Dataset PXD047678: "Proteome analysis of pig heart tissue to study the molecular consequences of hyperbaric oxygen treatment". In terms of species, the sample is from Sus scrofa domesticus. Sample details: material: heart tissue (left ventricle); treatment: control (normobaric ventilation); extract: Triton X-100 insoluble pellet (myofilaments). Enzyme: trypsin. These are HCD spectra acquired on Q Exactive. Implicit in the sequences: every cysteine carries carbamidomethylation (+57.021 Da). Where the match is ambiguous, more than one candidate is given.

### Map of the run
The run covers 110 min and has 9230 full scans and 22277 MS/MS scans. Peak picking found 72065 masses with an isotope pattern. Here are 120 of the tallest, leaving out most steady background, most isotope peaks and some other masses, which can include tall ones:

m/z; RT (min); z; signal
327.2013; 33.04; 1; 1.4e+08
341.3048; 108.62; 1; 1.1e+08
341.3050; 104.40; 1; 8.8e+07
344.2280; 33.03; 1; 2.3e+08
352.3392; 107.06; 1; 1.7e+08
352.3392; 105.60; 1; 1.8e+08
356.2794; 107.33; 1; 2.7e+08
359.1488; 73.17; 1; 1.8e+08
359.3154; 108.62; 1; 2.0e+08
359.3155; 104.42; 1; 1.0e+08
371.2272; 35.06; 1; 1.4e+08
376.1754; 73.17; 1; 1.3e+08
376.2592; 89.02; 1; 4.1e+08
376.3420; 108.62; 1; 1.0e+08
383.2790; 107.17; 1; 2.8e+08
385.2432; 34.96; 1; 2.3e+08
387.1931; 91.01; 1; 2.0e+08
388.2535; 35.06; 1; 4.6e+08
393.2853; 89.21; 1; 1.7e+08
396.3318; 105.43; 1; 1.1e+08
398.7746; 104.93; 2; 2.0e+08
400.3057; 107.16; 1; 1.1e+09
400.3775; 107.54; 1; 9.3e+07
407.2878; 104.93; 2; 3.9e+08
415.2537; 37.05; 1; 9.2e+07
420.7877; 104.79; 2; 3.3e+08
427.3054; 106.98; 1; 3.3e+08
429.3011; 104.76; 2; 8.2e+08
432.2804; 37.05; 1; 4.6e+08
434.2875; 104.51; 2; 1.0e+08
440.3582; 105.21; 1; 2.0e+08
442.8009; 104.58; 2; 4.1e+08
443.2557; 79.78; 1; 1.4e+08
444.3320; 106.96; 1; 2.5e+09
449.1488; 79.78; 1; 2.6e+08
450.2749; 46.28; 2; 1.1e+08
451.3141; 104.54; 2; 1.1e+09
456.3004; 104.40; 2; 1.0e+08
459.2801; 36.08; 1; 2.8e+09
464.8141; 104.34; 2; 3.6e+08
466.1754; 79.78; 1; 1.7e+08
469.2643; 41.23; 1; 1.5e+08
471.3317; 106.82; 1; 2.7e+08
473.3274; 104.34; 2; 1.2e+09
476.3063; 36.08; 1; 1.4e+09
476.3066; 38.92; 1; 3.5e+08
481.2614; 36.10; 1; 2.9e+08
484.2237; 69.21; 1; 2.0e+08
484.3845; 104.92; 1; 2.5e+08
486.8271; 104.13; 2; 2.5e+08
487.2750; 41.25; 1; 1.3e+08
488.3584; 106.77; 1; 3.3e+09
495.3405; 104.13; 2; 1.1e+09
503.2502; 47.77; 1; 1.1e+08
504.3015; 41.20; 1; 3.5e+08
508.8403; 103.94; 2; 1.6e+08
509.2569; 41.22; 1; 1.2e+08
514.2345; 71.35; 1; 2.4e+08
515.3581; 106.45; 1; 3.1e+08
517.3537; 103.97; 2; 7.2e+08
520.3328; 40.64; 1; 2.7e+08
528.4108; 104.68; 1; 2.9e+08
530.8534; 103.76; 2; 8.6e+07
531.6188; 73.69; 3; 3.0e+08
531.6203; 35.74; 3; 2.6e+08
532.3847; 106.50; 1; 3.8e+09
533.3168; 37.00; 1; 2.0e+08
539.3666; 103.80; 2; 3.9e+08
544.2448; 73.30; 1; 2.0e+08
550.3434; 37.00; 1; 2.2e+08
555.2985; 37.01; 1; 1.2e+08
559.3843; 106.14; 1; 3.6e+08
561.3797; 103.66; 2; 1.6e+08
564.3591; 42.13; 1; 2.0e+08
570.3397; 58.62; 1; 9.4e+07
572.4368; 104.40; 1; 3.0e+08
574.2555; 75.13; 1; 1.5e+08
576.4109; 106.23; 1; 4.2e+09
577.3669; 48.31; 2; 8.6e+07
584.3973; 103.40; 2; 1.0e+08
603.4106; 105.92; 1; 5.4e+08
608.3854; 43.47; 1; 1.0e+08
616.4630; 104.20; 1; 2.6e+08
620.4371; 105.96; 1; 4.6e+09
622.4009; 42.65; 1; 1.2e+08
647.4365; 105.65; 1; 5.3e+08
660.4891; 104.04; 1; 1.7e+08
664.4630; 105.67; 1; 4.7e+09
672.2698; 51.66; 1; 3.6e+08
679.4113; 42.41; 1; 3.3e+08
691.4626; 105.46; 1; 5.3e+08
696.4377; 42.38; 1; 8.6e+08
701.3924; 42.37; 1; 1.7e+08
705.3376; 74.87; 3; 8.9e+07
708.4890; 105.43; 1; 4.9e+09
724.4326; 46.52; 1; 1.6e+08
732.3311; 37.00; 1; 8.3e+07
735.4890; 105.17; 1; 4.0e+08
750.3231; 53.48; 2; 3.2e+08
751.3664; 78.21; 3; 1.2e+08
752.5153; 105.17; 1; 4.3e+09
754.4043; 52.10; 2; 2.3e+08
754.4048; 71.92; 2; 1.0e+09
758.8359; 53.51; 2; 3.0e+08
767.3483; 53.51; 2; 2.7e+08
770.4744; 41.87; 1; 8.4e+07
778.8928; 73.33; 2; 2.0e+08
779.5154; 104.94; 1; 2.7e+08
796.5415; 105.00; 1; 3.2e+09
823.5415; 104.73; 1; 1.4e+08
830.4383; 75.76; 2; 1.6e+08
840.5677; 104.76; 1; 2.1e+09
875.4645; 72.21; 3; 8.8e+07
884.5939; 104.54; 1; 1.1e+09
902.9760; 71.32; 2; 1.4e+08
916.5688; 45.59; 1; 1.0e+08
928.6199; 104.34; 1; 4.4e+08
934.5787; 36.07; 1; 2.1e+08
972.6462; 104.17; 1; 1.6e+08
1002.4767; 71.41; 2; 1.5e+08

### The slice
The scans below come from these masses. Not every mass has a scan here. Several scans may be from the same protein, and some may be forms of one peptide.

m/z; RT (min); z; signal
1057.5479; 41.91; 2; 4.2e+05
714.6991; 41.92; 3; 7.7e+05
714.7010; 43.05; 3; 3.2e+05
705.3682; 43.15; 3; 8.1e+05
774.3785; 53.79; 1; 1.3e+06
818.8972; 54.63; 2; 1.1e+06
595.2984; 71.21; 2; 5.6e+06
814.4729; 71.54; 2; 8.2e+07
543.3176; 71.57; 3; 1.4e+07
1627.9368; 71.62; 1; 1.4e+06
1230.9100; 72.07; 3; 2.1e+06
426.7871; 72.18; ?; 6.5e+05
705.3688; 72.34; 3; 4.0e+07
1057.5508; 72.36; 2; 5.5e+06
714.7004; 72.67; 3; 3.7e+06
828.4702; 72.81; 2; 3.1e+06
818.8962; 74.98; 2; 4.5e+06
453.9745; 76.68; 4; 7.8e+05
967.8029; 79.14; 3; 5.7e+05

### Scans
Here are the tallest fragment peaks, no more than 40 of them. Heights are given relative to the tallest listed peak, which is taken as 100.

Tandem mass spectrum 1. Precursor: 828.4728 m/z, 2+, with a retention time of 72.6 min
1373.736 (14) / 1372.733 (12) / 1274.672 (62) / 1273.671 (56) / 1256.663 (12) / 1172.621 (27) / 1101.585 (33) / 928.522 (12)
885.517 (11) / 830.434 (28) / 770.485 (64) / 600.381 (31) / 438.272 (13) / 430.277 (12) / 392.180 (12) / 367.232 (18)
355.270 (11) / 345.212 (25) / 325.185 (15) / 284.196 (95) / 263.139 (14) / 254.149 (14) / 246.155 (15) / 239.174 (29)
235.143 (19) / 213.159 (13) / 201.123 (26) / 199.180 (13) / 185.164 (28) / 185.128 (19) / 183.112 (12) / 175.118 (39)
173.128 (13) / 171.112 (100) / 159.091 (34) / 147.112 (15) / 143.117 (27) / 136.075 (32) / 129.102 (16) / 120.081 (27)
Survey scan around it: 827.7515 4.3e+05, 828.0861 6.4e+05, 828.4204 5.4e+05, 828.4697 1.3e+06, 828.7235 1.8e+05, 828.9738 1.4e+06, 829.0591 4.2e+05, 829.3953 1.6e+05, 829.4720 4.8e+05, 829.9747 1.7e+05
Peak assignments:
mz,ion
175.118,y1
246.155,y2
430.277,y4
600.381,y6
770.485,y8
885.517,y9
1101.585,y11
1172.621,y12
1273.671,y13
1372.733,y14
171.112,b2
284.196,b3
143.117,a2
173.128,internal VT-CO
183.112,internal VT-H2O
185.128,internal AL
185.164,internal LV-CO
201.123,internal VT
213.159,internal LV
1274.672,y13 iso1
1373.736,y14 iso1
What it could be:
#1 VALVTAS(fo)TDGIGLAIAR - 60%
#2 VALVTAST(fo)DGIGLAIAR - 30%
Protein: Dehydrogenase/reductase SDR family member 4 (DHRS4, Q8WNV7)

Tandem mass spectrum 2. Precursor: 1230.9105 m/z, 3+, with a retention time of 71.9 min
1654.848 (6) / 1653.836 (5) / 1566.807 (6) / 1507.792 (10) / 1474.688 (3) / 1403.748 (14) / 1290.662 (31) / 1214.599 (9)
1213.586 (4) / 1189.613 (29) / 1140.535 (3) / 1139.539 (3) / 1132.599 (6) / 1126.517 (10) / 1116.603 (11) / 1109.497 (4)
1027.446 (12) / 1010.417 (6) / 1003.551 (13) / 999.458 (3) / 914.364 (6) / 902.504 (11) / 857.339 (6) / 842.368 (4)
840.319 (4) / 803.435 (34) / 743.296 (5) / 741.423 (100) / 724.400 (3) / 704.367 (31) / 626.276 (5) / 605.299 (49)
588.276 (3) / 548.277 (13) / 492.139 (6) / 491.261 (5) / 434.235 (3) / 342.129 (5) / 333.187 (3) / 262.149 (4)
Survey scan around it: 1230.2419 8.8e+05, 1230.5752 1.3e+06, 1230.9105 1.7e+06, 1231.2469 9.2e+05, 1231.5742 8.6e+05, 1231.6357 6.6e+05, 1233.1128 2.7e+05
Peak assignments:
mz,ion
262.149,y2
333.187,y3
434.235,y4
491.261,y5
548.277,y6
605.299,y7
704.367,y8
803.435,y9
902.504,y10
1003.551,y11
1132.599,y12
1189.613,y13
1290.662,y14
1403.748,y15
1566.807,y16
1653.836,y17
626.276,b6
857.339,b8
914.364,b9
1027.446,b10
1126.517,b11
588.276,y7-NH3
840.319,b8-NH3
1010.417,b10-NH3
1109.497,b11-NH3
999.458,a10
342.129,internal PED
492.139,internal CSED
1654.848,y17 iso1
What it could be:
#1 LGNPEDCAGIVSFLCSEDASYITGETVVVGGGTASR isolated at M+2 - 99%
Protein: Dehydrogenase/reductase SDR family member 4 (DHRS4, Q8WNV7)

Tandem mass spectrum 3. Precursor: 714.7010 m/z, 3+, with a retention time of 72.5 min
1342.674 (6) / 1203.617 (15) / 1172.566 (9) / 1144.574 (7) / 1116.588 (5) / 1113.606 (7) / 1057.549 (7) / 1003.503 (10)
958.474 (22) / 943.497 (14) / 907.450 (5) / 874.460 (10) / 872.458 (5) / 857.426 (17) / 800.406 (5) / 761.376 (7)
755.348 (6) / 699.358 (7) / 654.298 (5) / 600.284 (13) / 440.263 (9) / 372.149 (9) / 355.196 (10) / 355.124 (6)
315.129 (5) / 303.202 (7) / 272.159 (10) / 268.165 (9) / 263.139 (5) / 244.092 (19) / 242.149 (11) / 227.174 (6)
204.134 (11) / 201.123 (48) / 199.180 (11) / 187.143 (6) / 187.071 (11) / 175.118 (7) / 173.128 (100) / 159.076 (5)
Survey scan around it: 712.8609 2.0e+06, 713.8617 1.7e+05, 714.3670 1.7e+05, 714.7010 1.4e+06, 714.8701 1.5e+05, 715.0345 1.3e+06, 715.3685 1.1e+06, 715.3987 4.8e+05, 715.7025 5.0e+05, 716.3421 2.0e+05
Peak assignments:
mz,ion
204.134,y2
303.202,y3
440.263,y4
600.284,y5
699.358,y6
958.474,y9
1057.549,y10
1172.566,y11
201.123,b2
272.159,b3
800.406,b8
857.426,b9
1342.674,b14
355.196,b4-H2O
173.128,a2
159.076,internal TG
187.071,internal GE
242.149,internal LQ
244.092,internal GEG
315.129,internal QGE
372.149,internal QGEG
What it could be:
#1 TVATLQGEGLS(fo)VTGTVCHVGK - 85%
#2 anything else - 15%
Protein: Dehydrogenase/reductase SDR family member 4 (DHRS4, Q8WNV7)

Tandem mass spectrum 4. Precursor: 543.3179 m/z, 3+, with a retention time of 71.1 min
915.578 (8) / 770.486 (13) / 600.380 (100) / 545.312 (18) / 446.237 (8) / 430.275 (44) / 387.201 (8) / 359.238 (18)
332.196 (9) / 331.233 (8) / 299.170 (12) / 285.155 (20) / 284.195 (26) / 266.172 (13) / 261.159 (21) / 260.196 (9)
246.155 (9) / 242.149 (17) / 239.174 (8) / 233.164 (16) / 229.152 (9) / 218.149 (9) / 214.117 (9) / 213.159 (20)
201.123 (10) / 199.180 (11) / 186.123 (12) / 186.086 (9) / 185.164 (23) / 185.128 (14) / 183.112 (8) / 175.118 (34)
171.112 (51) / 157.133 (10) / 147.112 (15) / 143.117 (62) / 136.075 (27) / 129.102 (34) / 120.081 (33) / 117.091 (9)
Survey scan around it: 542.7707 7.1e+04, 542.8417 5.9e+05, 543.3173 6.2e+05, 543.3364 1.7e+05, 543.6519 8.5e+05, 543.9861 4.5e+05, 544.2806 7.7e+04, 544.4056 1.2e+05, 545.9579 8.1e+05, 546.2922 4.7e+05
Peak assignments:
mz,ion
175.118,y1
246.155,y2
359.238,y3
430.275,y4
600.380,y6
770.486,y8
171.112,b2
284.195,b3
143.117,a2
157.133,internal AL-CO
183.112,internal VT-H2O
185.128,internal AL
185.164,internal LV-CO
201.123,internal VT
213.159,internal LV
242.149,internal GLA
What it could be:
#1 VALVTASTDGIGLAIAR - 99%
Protein: Dehydrogenase/reductase SDR family member 4 (DHRS4, Q8WNV7)

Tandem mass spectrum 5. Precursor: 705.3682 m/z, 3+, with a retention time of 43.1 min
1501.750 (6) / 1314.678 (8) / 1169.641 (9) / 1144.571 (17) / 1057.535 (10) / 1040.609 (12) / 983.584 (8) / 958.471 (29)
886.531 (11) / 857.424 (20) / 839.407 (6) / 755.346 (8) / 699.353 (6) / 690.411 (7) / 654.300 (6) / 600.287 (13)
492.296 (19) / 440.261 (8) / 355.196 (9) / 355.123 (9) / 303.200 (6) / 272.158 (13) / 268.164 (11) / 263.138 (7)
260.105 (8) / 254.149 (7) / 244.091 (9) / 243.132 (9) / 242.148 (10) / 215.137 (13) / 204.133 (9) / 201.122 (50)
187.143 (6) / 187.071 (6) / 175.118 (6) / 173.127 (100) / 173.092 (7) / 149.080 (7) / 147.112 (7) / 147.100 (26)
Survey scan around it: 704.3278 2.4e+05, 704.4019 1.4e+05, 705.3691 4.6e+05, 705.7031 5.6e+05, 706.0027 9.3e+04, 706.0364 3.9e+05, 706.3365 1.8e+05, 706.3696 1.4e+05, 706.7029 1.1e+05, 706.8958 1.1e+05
Against scan 3, this peptide measures about 28.00 Da lighter. Shared peaks include that scan's b3, b9, y2, y3, y4, y5, y6 and y9. Shifted by that mass: scan 3's b14 to 1314.678, y11 to 1144.571.
Peak assignments:
mz,ion
147.112,y1
204.133,y2
303.200,y3
440.261,y4
600.287,y5
699.353,y6
958.471,y9
1144.571,y11
201.122,b2
272.158,b3
857.424,b9
1057.535,b11
1314.678,b14
839.407,y8-H2O
254.149,b3-H2O
355.196,b4-H2O
173.127,a2
173.092,internal AT
187.071,internal GE
187.143,internal TL-CO
215.137,internal TL
242.148,internal LQ
244.091,internal GEG
260.105,internal VC
What it could be:
#1 TVATLQGEGLSVTGTVCHVGK - 99%
Protein: Dehydrogenase/reductase SDR family member 4 (DHRS4, Q8WNV7)

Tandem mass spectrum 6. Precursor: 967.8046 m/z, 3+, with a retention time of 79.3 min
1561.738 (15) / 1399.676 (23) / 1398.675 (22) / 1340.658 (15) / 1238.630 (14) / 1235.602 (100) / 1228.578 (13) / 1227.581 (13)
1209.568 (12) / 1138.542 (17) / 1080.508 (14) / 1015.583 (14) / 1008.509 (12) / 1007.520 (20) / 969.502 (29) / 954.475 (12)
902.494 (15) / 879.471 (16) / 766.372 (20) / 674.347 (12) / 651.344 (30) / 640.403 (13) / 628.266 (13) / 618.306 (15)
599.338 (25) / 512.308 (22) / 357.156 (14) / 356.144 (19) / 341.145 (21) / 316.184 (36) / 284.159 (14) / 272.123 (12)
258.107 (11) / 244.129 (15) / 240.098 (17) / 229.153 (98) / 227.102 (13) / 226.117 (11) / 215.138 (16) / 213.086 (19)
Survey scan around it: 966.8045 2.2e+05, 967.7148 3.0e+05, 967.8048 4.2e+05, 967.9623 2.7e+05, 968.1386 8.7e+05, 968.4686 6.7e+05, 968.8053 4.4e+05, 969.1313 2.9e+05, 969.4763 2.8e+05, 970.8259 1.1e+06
Peak assignments:
mz,ion
651.344,y5
766.372,y6
879.471,y7
1007.520,y8
1138.542,y9
1235.602,y10
618.306,y10(2+)
1398.675,y11
1561.738,y12
599.338,b5
954.475,b8
1227.581,b10
1340.658,b11
1209.568,b10-H2O
356.144,internal PEE
357.156,internal PMQ
1228.578,b10 iso1
1399.676,y11 iso1
What it could be:
#1 KVEEIPEEWSLYYPMQLDLAYER - 99%
Protein: Evolutionarily conserved signaling intermediate in Toll pathway, mitochondrial (A0A8D1D8G6)

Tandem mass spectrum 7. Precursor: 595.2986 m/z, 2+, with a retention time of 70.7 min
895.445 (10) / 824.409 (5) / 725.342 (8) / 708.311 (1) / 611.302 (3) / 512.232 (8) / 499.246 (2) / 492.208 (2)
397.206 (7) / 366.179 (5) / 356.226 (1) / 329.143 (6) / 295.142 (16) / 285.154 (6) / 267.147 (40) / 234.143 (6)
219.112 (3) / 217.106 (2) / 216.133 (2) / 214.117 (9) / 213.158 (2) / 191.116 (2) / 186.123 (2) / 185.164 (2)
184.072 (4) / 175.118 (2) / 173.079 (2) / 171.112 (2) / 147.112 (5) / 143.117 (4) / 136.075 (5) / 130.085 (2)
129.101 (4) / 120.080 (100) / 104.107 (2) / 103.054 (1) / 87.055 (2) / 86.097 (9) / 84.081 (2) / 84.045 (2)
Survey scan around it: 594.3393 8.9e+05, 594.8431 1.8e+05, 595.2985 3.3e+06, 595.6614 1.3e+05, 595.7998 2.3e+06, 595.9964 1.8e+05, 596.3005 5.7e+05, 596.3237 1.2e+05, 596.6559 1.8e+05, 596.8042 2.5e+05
Peak assignments:
mz,ion
147.112,y1
234.143,y2
397.206,y3
512.232,y4
611.302,y5
725.342,y6
824.409,y7
895.445,y8
295.142,b2
366.179,b3
129.101,y1-H2O
130.085,y1-NH3
216.133,y2-H2O
708.311,y6-NH3
267.147,a2
143.117,internal AV-CO
171.112,internal AV
186.123,internal VN-CO
191.116,internal FA-CO
214.117,internal VN
219.112,internal FA
285.154,internal AVN
329.143,internal NVD
492.208,internal NVDY
84.081,imm. K-NH3
87.055,imm. N
120.080,imm. F
136.075,imm. Y
What it could be:
#1 FFAVNVDYSK - 99%
Protein: Cytochrome c oxidase subunit NDUFA4 (A0A4X1TPE6)

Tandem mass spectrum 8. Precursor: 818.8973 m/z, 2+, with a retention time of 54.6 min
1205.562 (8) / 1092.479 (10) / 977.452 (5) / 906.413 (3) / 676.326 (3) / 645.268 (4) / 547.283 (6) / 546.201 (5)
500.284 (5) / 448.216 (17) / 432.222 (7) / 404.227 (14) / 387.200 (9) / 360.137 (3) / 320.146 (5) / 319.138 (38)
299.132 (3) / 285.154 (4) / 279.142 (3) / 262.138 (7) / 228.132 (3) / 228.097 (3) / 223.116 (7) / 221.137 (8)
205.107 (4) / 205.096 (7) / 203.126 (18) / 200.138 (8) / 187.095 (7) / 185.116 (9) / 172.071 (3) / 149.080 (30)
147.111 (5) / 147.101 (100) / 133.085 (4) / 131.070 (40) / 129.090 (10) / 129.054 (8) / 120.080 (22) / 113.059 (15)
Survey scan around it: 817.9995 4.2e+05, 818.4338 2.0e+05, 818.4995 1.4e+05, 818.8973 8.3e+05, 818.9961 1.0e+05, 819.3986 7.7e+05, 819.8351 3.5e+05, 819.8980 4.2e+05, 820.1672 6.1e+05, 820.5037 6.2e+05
Peak assignments:
mz,ion
147.111,y1
262.138,y2
448.216,y3
547.283,y4
676.326,y5
906.413,y7
977.452,y8
1092.479,y9
1205.562,y10
205.096,b2
319.138,b3
432.222,b4
404.227,a4
285.154,internal GNI
360.137,internal TEE
120.080,imm. F
What it could be:
#1 FGNIIDATEEVWDK - 99%
Protein: Dehydrogenase/reductase SDR family member 4 (DHRS4, Q8WNV7)

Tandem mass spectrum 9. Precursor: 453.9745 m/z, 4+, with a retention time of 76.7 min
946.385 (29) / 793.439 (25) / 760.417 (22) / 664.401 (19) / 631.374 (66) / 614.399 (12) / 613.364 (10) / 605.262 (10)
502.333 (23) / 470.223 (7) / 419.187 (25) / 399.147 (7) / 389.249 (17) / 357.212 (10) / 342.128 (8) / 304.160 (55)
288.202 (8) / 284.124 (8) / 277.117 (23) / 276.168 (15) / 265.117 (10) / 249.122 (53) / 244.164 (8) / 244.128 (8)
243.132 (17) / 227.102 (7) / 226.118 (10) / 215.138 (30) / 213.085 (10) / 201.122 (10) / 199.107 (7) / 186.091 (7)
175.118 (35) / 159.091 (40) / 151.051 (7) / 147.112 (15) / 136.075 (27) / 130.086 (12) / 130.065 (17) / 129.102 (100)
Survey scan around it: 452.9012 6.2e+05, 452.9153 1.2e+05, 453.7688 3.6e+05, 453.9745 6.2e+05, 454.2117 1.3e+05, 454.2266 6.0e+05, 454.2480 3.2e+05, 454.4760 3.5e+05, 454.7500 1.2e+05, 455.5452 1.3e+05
Peak assignments:
mz,ion
175.118,y1
304.160,y2
419.187,y3
605.262,y4
946.385,y7
357.212,b3
284.124,internal PDA
342.128,internal PED
399.147,internal DPDA
470.223,internal KPED
159.091,imm. W
What it could be:
#1 IKDPDAVKPEDWDER - 90%
Protein: Calreticulin (CALR, P28491)

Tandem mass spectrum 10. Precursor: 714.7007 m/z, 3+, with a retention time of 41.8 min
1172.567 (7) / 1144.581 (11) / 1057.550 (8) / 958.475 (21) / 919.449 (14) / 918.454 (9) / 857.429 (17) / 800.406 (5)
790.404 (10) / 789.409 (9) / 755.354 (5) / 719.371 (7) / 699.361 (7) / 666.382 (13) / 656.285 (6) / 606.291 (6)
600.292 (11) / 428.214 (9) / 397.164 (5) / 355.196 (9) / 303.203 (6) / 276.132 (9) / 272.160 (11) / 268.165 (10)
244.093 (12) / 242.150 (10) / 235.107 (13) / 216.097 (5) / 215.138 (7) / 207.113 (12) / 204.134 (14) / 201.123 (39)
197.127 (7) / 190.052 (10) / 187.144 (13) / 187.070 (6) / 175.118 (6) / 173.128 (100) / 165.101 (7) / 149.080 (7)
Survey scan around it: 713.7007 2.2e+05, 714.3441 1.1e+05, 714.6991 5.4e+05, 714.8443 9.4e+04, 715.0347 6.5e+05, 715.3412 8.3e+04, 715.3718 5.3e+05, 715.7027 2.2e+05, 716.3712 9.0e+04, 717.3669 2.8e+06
Same precursor as scan 3, but 31 min earlier. Recurring here: that scan's b9, y2, y3, y5, y6, y9, y10 and y11.
Peak assignments:
mz,ion
204.134,y2
303.203,y3
600.292,y5
699.361,y6
958.475,y9
1057.550,y10
1172.567,y11
201.123,b2
272.160,b3
800.406,b8
857.429,b9
355.196,b4-H2O
173.128,a2
187.070,internal GE
187.144,internal TL-CO
197.127,internal TL-H2O
215.138,internal TL
242.150,internal LQ
244.093,internal GEG
397.164,internal VCH
428.214,internal LQGE
What it could be:
#1 TVATLQGEGLS(fo)VTGTVCHVGK - 80%
#2 anything else - 20%
Protein: Dehydrogenase/reductase SDR family member 4 (DHRS4, Q8WNV7), if the peptide is right

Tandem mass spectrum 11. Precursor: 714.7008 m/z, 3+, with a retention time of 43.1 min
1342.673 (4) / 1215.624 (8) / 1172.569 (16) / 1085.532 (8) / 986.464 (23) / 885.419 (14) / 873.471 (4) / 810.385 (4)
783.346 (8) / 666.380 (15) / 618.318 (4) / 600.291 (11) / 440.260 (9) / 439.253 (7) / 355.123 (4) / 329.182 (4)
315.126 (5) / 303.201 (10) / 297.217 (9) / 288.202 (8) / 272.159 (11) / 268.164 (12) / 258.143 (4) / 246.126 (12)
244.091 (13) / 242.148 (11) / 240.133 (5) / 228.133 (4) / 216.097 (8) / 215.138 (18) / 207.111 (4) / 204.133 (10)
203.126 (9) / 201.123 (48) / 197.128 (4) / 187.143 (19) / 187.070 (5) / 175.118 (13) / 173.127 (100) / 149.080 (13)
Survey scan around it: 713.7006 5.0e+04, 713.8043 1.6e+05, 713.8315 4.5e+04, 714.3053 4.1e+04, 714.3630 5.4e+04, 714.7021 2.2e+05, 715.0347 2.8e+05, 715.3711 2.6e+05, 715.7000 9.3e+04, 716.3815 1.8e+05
Same precursor as scan 3, but 29 min earlier. A modification may sit on another residue here, which would move the fragments between the two sites. Recurring here: that scan's b2, b3, y2, y3, y4, y5 and y11.
Peak assignments:
mz,ion
204.133,y2
303.201,y3
440.260,y4
600.291,y5
885.419,y8
986.464,y9
1085.532,y10
1172.569,y11
1342.673,y13
201.123,b2
272.159,b3
810.385,y7-H2O
173.127,a2
187.070,internal GE
187.143,internal TL-CO
197.128,internal TL-H2O
215.138,internal TL
240.133,internal GLS-H2O
242.148,internal LQ
244.091,internal GEG
258.143,internal GLS
315.126,internal QGE
What it could be:
#1 TVATLQGEGLSVTGT(fo)VCHVGK - 85%
#2 anything else - 15%
Protein: Dehydrogenase/reductase SDR family member 4 (DHRS4, Q8WNV7)

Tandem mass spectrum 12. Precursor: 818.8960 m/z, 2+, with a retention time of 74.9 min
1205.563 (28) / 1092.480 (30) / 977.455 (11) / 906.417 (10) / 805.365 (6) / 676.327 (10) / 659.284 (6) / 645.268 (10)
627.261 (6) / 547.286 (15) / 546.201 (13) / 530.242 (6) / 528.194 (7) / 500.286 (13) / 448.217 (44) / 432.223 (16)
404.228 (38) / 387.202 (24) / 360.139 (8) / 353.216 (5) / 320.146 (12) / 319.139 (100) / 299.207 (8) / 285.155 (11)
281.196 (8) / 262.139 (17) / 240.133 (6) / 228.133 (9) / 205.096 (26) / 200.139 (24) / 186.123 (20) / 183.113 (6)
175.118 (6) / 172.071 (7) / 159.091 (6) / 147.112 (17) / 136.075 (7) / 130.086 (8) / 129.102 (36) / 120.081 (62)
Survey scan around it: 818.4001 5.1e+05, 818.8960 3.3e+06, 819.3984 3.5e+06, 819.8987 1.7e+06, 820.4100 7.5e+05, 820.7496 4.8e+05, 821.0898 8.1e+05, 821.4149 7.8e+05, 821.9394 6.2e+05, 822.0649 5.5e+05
The same precursor as scan 8, but 20 min later. Recurring here: that scan's y2, y3, y4, y5, y7, y8, y9 and y10.
Peak assignments:
mz,ion
147.112,y1
262.139,y2
448.217,y3
547.286,y4
676.327,y5
805.365,y6
906.417,y7
977.455,y8
1092.480,y9
1205.563,y10
205.096,b2
319.139,b3
432.223,b4
129.102,y1-H2O
130.086,y1-NH3
404.228,a4
172.071,internal GN
200.139,internal NI-CO
228.133,internal NI
285.155,internal GNI
360.139,internal TEE
120.081,imm. F
159.091,imm. W
What it could be:
#1 FGNIIDATEEVWDK - 99%
Protein: Dehydrogenase/reductase SDR family member 4 (DHRS4, Q8WNV7)

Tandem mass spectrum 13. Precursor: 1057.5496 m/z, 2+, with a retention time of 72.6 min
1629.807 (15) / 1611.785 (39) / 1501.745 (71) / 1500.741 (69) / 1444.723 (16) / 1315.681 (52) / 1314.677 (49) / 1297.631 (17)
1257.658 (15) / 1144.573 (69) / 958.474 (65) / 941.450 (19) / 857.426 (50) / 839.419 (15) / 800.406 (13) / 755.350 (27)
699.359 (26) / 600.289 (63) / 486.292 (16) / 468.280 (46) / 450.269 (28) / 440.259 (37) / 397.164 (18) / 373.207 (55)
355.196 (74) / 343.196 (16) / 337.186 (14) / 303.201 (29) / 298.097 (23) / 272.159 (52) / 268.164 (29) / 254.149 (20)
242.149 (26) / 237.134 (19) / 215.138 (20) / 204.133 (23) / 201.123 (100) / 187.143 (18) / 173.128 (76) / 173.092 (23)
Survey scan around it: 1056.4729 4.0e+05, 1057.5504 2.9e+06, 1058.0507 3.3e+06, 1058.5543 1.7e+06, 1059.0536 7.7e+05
The same neutral mass as scan 5, in a different charge state, but 29 min later. The peaks in common include that scan's b14, y2, y3, y4, y5, y6, y9 and y11.
Peak assignments:
mz,ion
204.133,y2
303.201,y3
440.259,y4
600.289,y5
699.359,y6
958.474,y9
1144.573,y11
1500.741,y15
201.123,b2
272.159,b3
373.207,b4
486.292,b5
800.406,b8
857.426,b9
1257.658,b13
1314.677,b14
941.450,y9-NH3
1611.785,y16-NH3
254.149,b3-H2O
355.196,b4-H2O
468.280,b5-H2O
839.419,b9-H2O
173.128,a2
173.092,internal AT
187.143,internal TL-CO
215.138,internal TL
237.134,internal HV
242.149,internal LQ
298.097,internal CH
343.196,internal TLQ
397.164,internal VCH
1315.681,b14 iso1
1501.745,y15 iso1
What it could be:
#1 TVATLQGEGLSVTGTVCHVGK - 99%
Protein: Dehydrogenase/reductase SDR family member 4 (DHRS4, Q8WNV7)

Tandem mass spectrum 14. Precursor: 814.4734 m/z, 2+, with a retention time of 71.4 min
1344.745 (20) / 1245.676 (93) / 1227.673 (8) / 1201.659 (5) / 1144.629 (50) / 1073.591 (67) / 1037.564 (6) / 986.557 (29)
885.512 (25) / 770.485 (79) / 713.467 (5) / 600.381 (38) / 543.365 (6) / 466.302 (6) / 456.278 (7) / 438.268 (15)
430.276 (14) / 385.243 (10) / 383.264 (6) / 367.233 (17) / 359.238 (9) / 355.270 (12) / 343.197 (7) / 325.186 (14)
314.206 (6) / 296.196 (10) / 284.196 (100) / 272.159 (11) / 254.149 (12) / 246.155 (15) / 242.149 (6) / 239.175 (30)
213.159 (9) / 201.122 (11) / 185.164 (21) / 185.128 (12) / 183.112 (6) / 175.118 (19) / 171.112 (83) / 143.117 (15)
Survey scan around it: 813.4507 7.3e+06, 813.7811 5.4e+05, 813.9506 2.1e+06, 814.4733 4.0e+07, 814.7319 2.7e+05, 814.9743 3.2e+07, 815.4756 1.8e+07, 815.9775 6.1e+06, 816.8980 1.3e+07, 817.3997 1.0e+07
The same neutral mass as scan 4, at another charge and at about the same time. The peaks in common include scan 4's b2, b3, y1, y2, y3, y4, y6 and y8.
Peak assignments:
mz,ion
175.118,y1
246.155,y2
359.238,y3
430.276,y4
543.365,y5
600.381,y6
713.467,y7
770.485,y8
885.512,y9
986.557,y10
1073.591,y11
1144.629,y12
1245.676,y13
1344.745,y14
171.112,b2
284.196,b3
383.264,b4
1227.673,y13-H2O
466.302,b5-H2O
143.117,a2
355.270,a4
183.112,internal VT-H2O
185.128,internal AL
185.164,internal LV-CO
201.122,internal VT
213.159,internal LV
242.149,internal GLA
254.149,internal VTA-H2O
272.159,internal VTA
296.196,internal LVT-H2O
314.206,internal LVT
385.243,internal ALVT
What it could be:
#1 VALVTASTDGIGLAIAR - 99%
Protein: Dehydrogenase/reductase SDR family member 4 (DHRS4, Q8WNV7)

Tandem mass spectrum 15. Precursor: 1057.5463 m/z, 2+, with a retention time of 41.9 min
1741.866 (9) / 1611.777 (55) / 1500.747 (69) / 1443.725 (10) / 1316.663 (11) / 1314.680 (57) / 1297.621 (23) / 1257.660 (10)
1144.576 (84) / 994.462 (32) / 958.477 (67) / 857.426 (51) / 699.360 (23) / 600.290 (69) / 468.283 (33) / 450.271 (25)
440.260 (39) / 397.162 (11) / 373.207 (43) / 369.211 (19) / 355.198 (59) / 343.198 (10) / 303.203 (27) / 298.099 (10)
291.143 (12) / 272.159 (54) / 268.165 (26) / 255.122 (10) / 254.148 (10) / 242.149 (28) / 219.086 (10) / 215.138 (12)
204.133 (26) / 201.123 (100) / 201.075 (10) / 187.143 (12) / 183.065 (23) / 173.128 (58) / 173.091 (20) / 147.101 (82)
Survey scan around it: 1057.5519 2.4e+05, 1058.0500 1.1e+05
Same neutral mass as scan 5, at another charge. Shared peaks include that scan's b14, y2, y3, y4, y5, y6, y9 and y11.
Peak assignments:
mz,ion
204.133,y2
303.203,y3
440.260,y4
600.290,y5
699.360,y6
958.477,y9
1144.576,y11
1443.725,y14
1500.747,y15
1741.866,y17
201.123,b2
272.159,b3
373.207,b4
857.426,b9
1257.660,b13
1314.680,b14
1611.777,y16-NH3
254.148,b3-H2O
355.198,b4-H2O
468.283,b5-H2O
173.128,a2
173.091,internal AT
187.143,internal TL-CO
215.138,internal TL
242.149,internal LQ
343.198,internal TLQ
397.162,internal VCH
What it could be:
#1 TVATLQGEGLSVTGTVCHVGK - 99%
Protein: Dehydrogenase/reductase SDR family member 4 (DHRS4, Q8WNV7)

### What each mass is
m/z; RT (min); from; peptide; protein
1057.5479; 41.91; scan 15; TVATLQGEGLSVTGTVCHVGK; DHRS4
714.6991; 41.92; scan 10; TVATLQGEGLS(fo)VTGTVCHVGK (uncertain); DHRS4, if the peptide is right
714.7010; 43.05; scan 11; TVATLQGEGLSVTGT(fo)VCHVGK; DHRS4
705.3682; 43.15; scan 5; TVATLQGEGLSVTGTVCHVGK; DHRS4
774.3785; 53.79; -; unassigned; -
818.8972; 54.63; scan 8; FGNIIDATEEVWDK; DHRS4
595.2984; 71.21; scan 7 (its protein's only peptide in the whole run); FFAVNVDYSK; Cytochrome c oxidase subunit NDUFA4 (A0A4X1TPE6) (rests on one peptide)
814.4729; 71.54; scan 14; VALVTASTDGIGLAIAR; DHRS4
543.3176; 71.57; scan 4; VALVTASTDGIGLAIAR; DHRS4
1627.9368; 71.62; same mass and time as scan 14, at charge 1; VALVTASTDGIGLAIAR; DHRS4
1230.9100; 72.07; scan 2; LGNPEDCAGIVSFLCSEDASYITGETVVVGGGTASR isolated at M+2; DHRS4
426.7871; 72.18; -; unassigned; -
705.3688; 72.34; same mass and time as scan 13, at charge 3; TVATLQGEGLSVTGTVCHVGK; DHRS4
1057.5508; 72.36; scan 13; TVATLQGEGLSVTGTVCHVGK; DHRS4
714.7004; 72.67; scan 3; TVATLQGEGLS(fo)VTGTVCHVGK; DHRS4
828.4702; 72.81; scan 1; VALVTAS(fo)TDGIGLAIAR (site uncertain); DHRS4
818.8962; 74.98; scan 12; FGNIIDATEEVWDK; DHRS4
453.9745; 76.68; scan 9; IKDPDAVKPEDWDER; CALR
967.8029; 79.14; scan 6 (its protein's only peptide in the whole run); KVEEIPEEWSLYYPMQLDLAYER; Evolutionarily conserved signaling intermediate in Toll pathway, mitochondrial (A0A8D1D8G6) (rests on one peptide)

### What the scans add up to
- Scans 1, 2, 3, 4, 5, 8, 11, 12, 13, 14 and 15: 4 peptides of Dehydrogenase/reductase SDR family member 4 (DHRS4, Q8WNV7). These scans cover residues 35-51, 73-93, 124-137 and 243-278 of its 279 residues. Scan 10 may belong here too.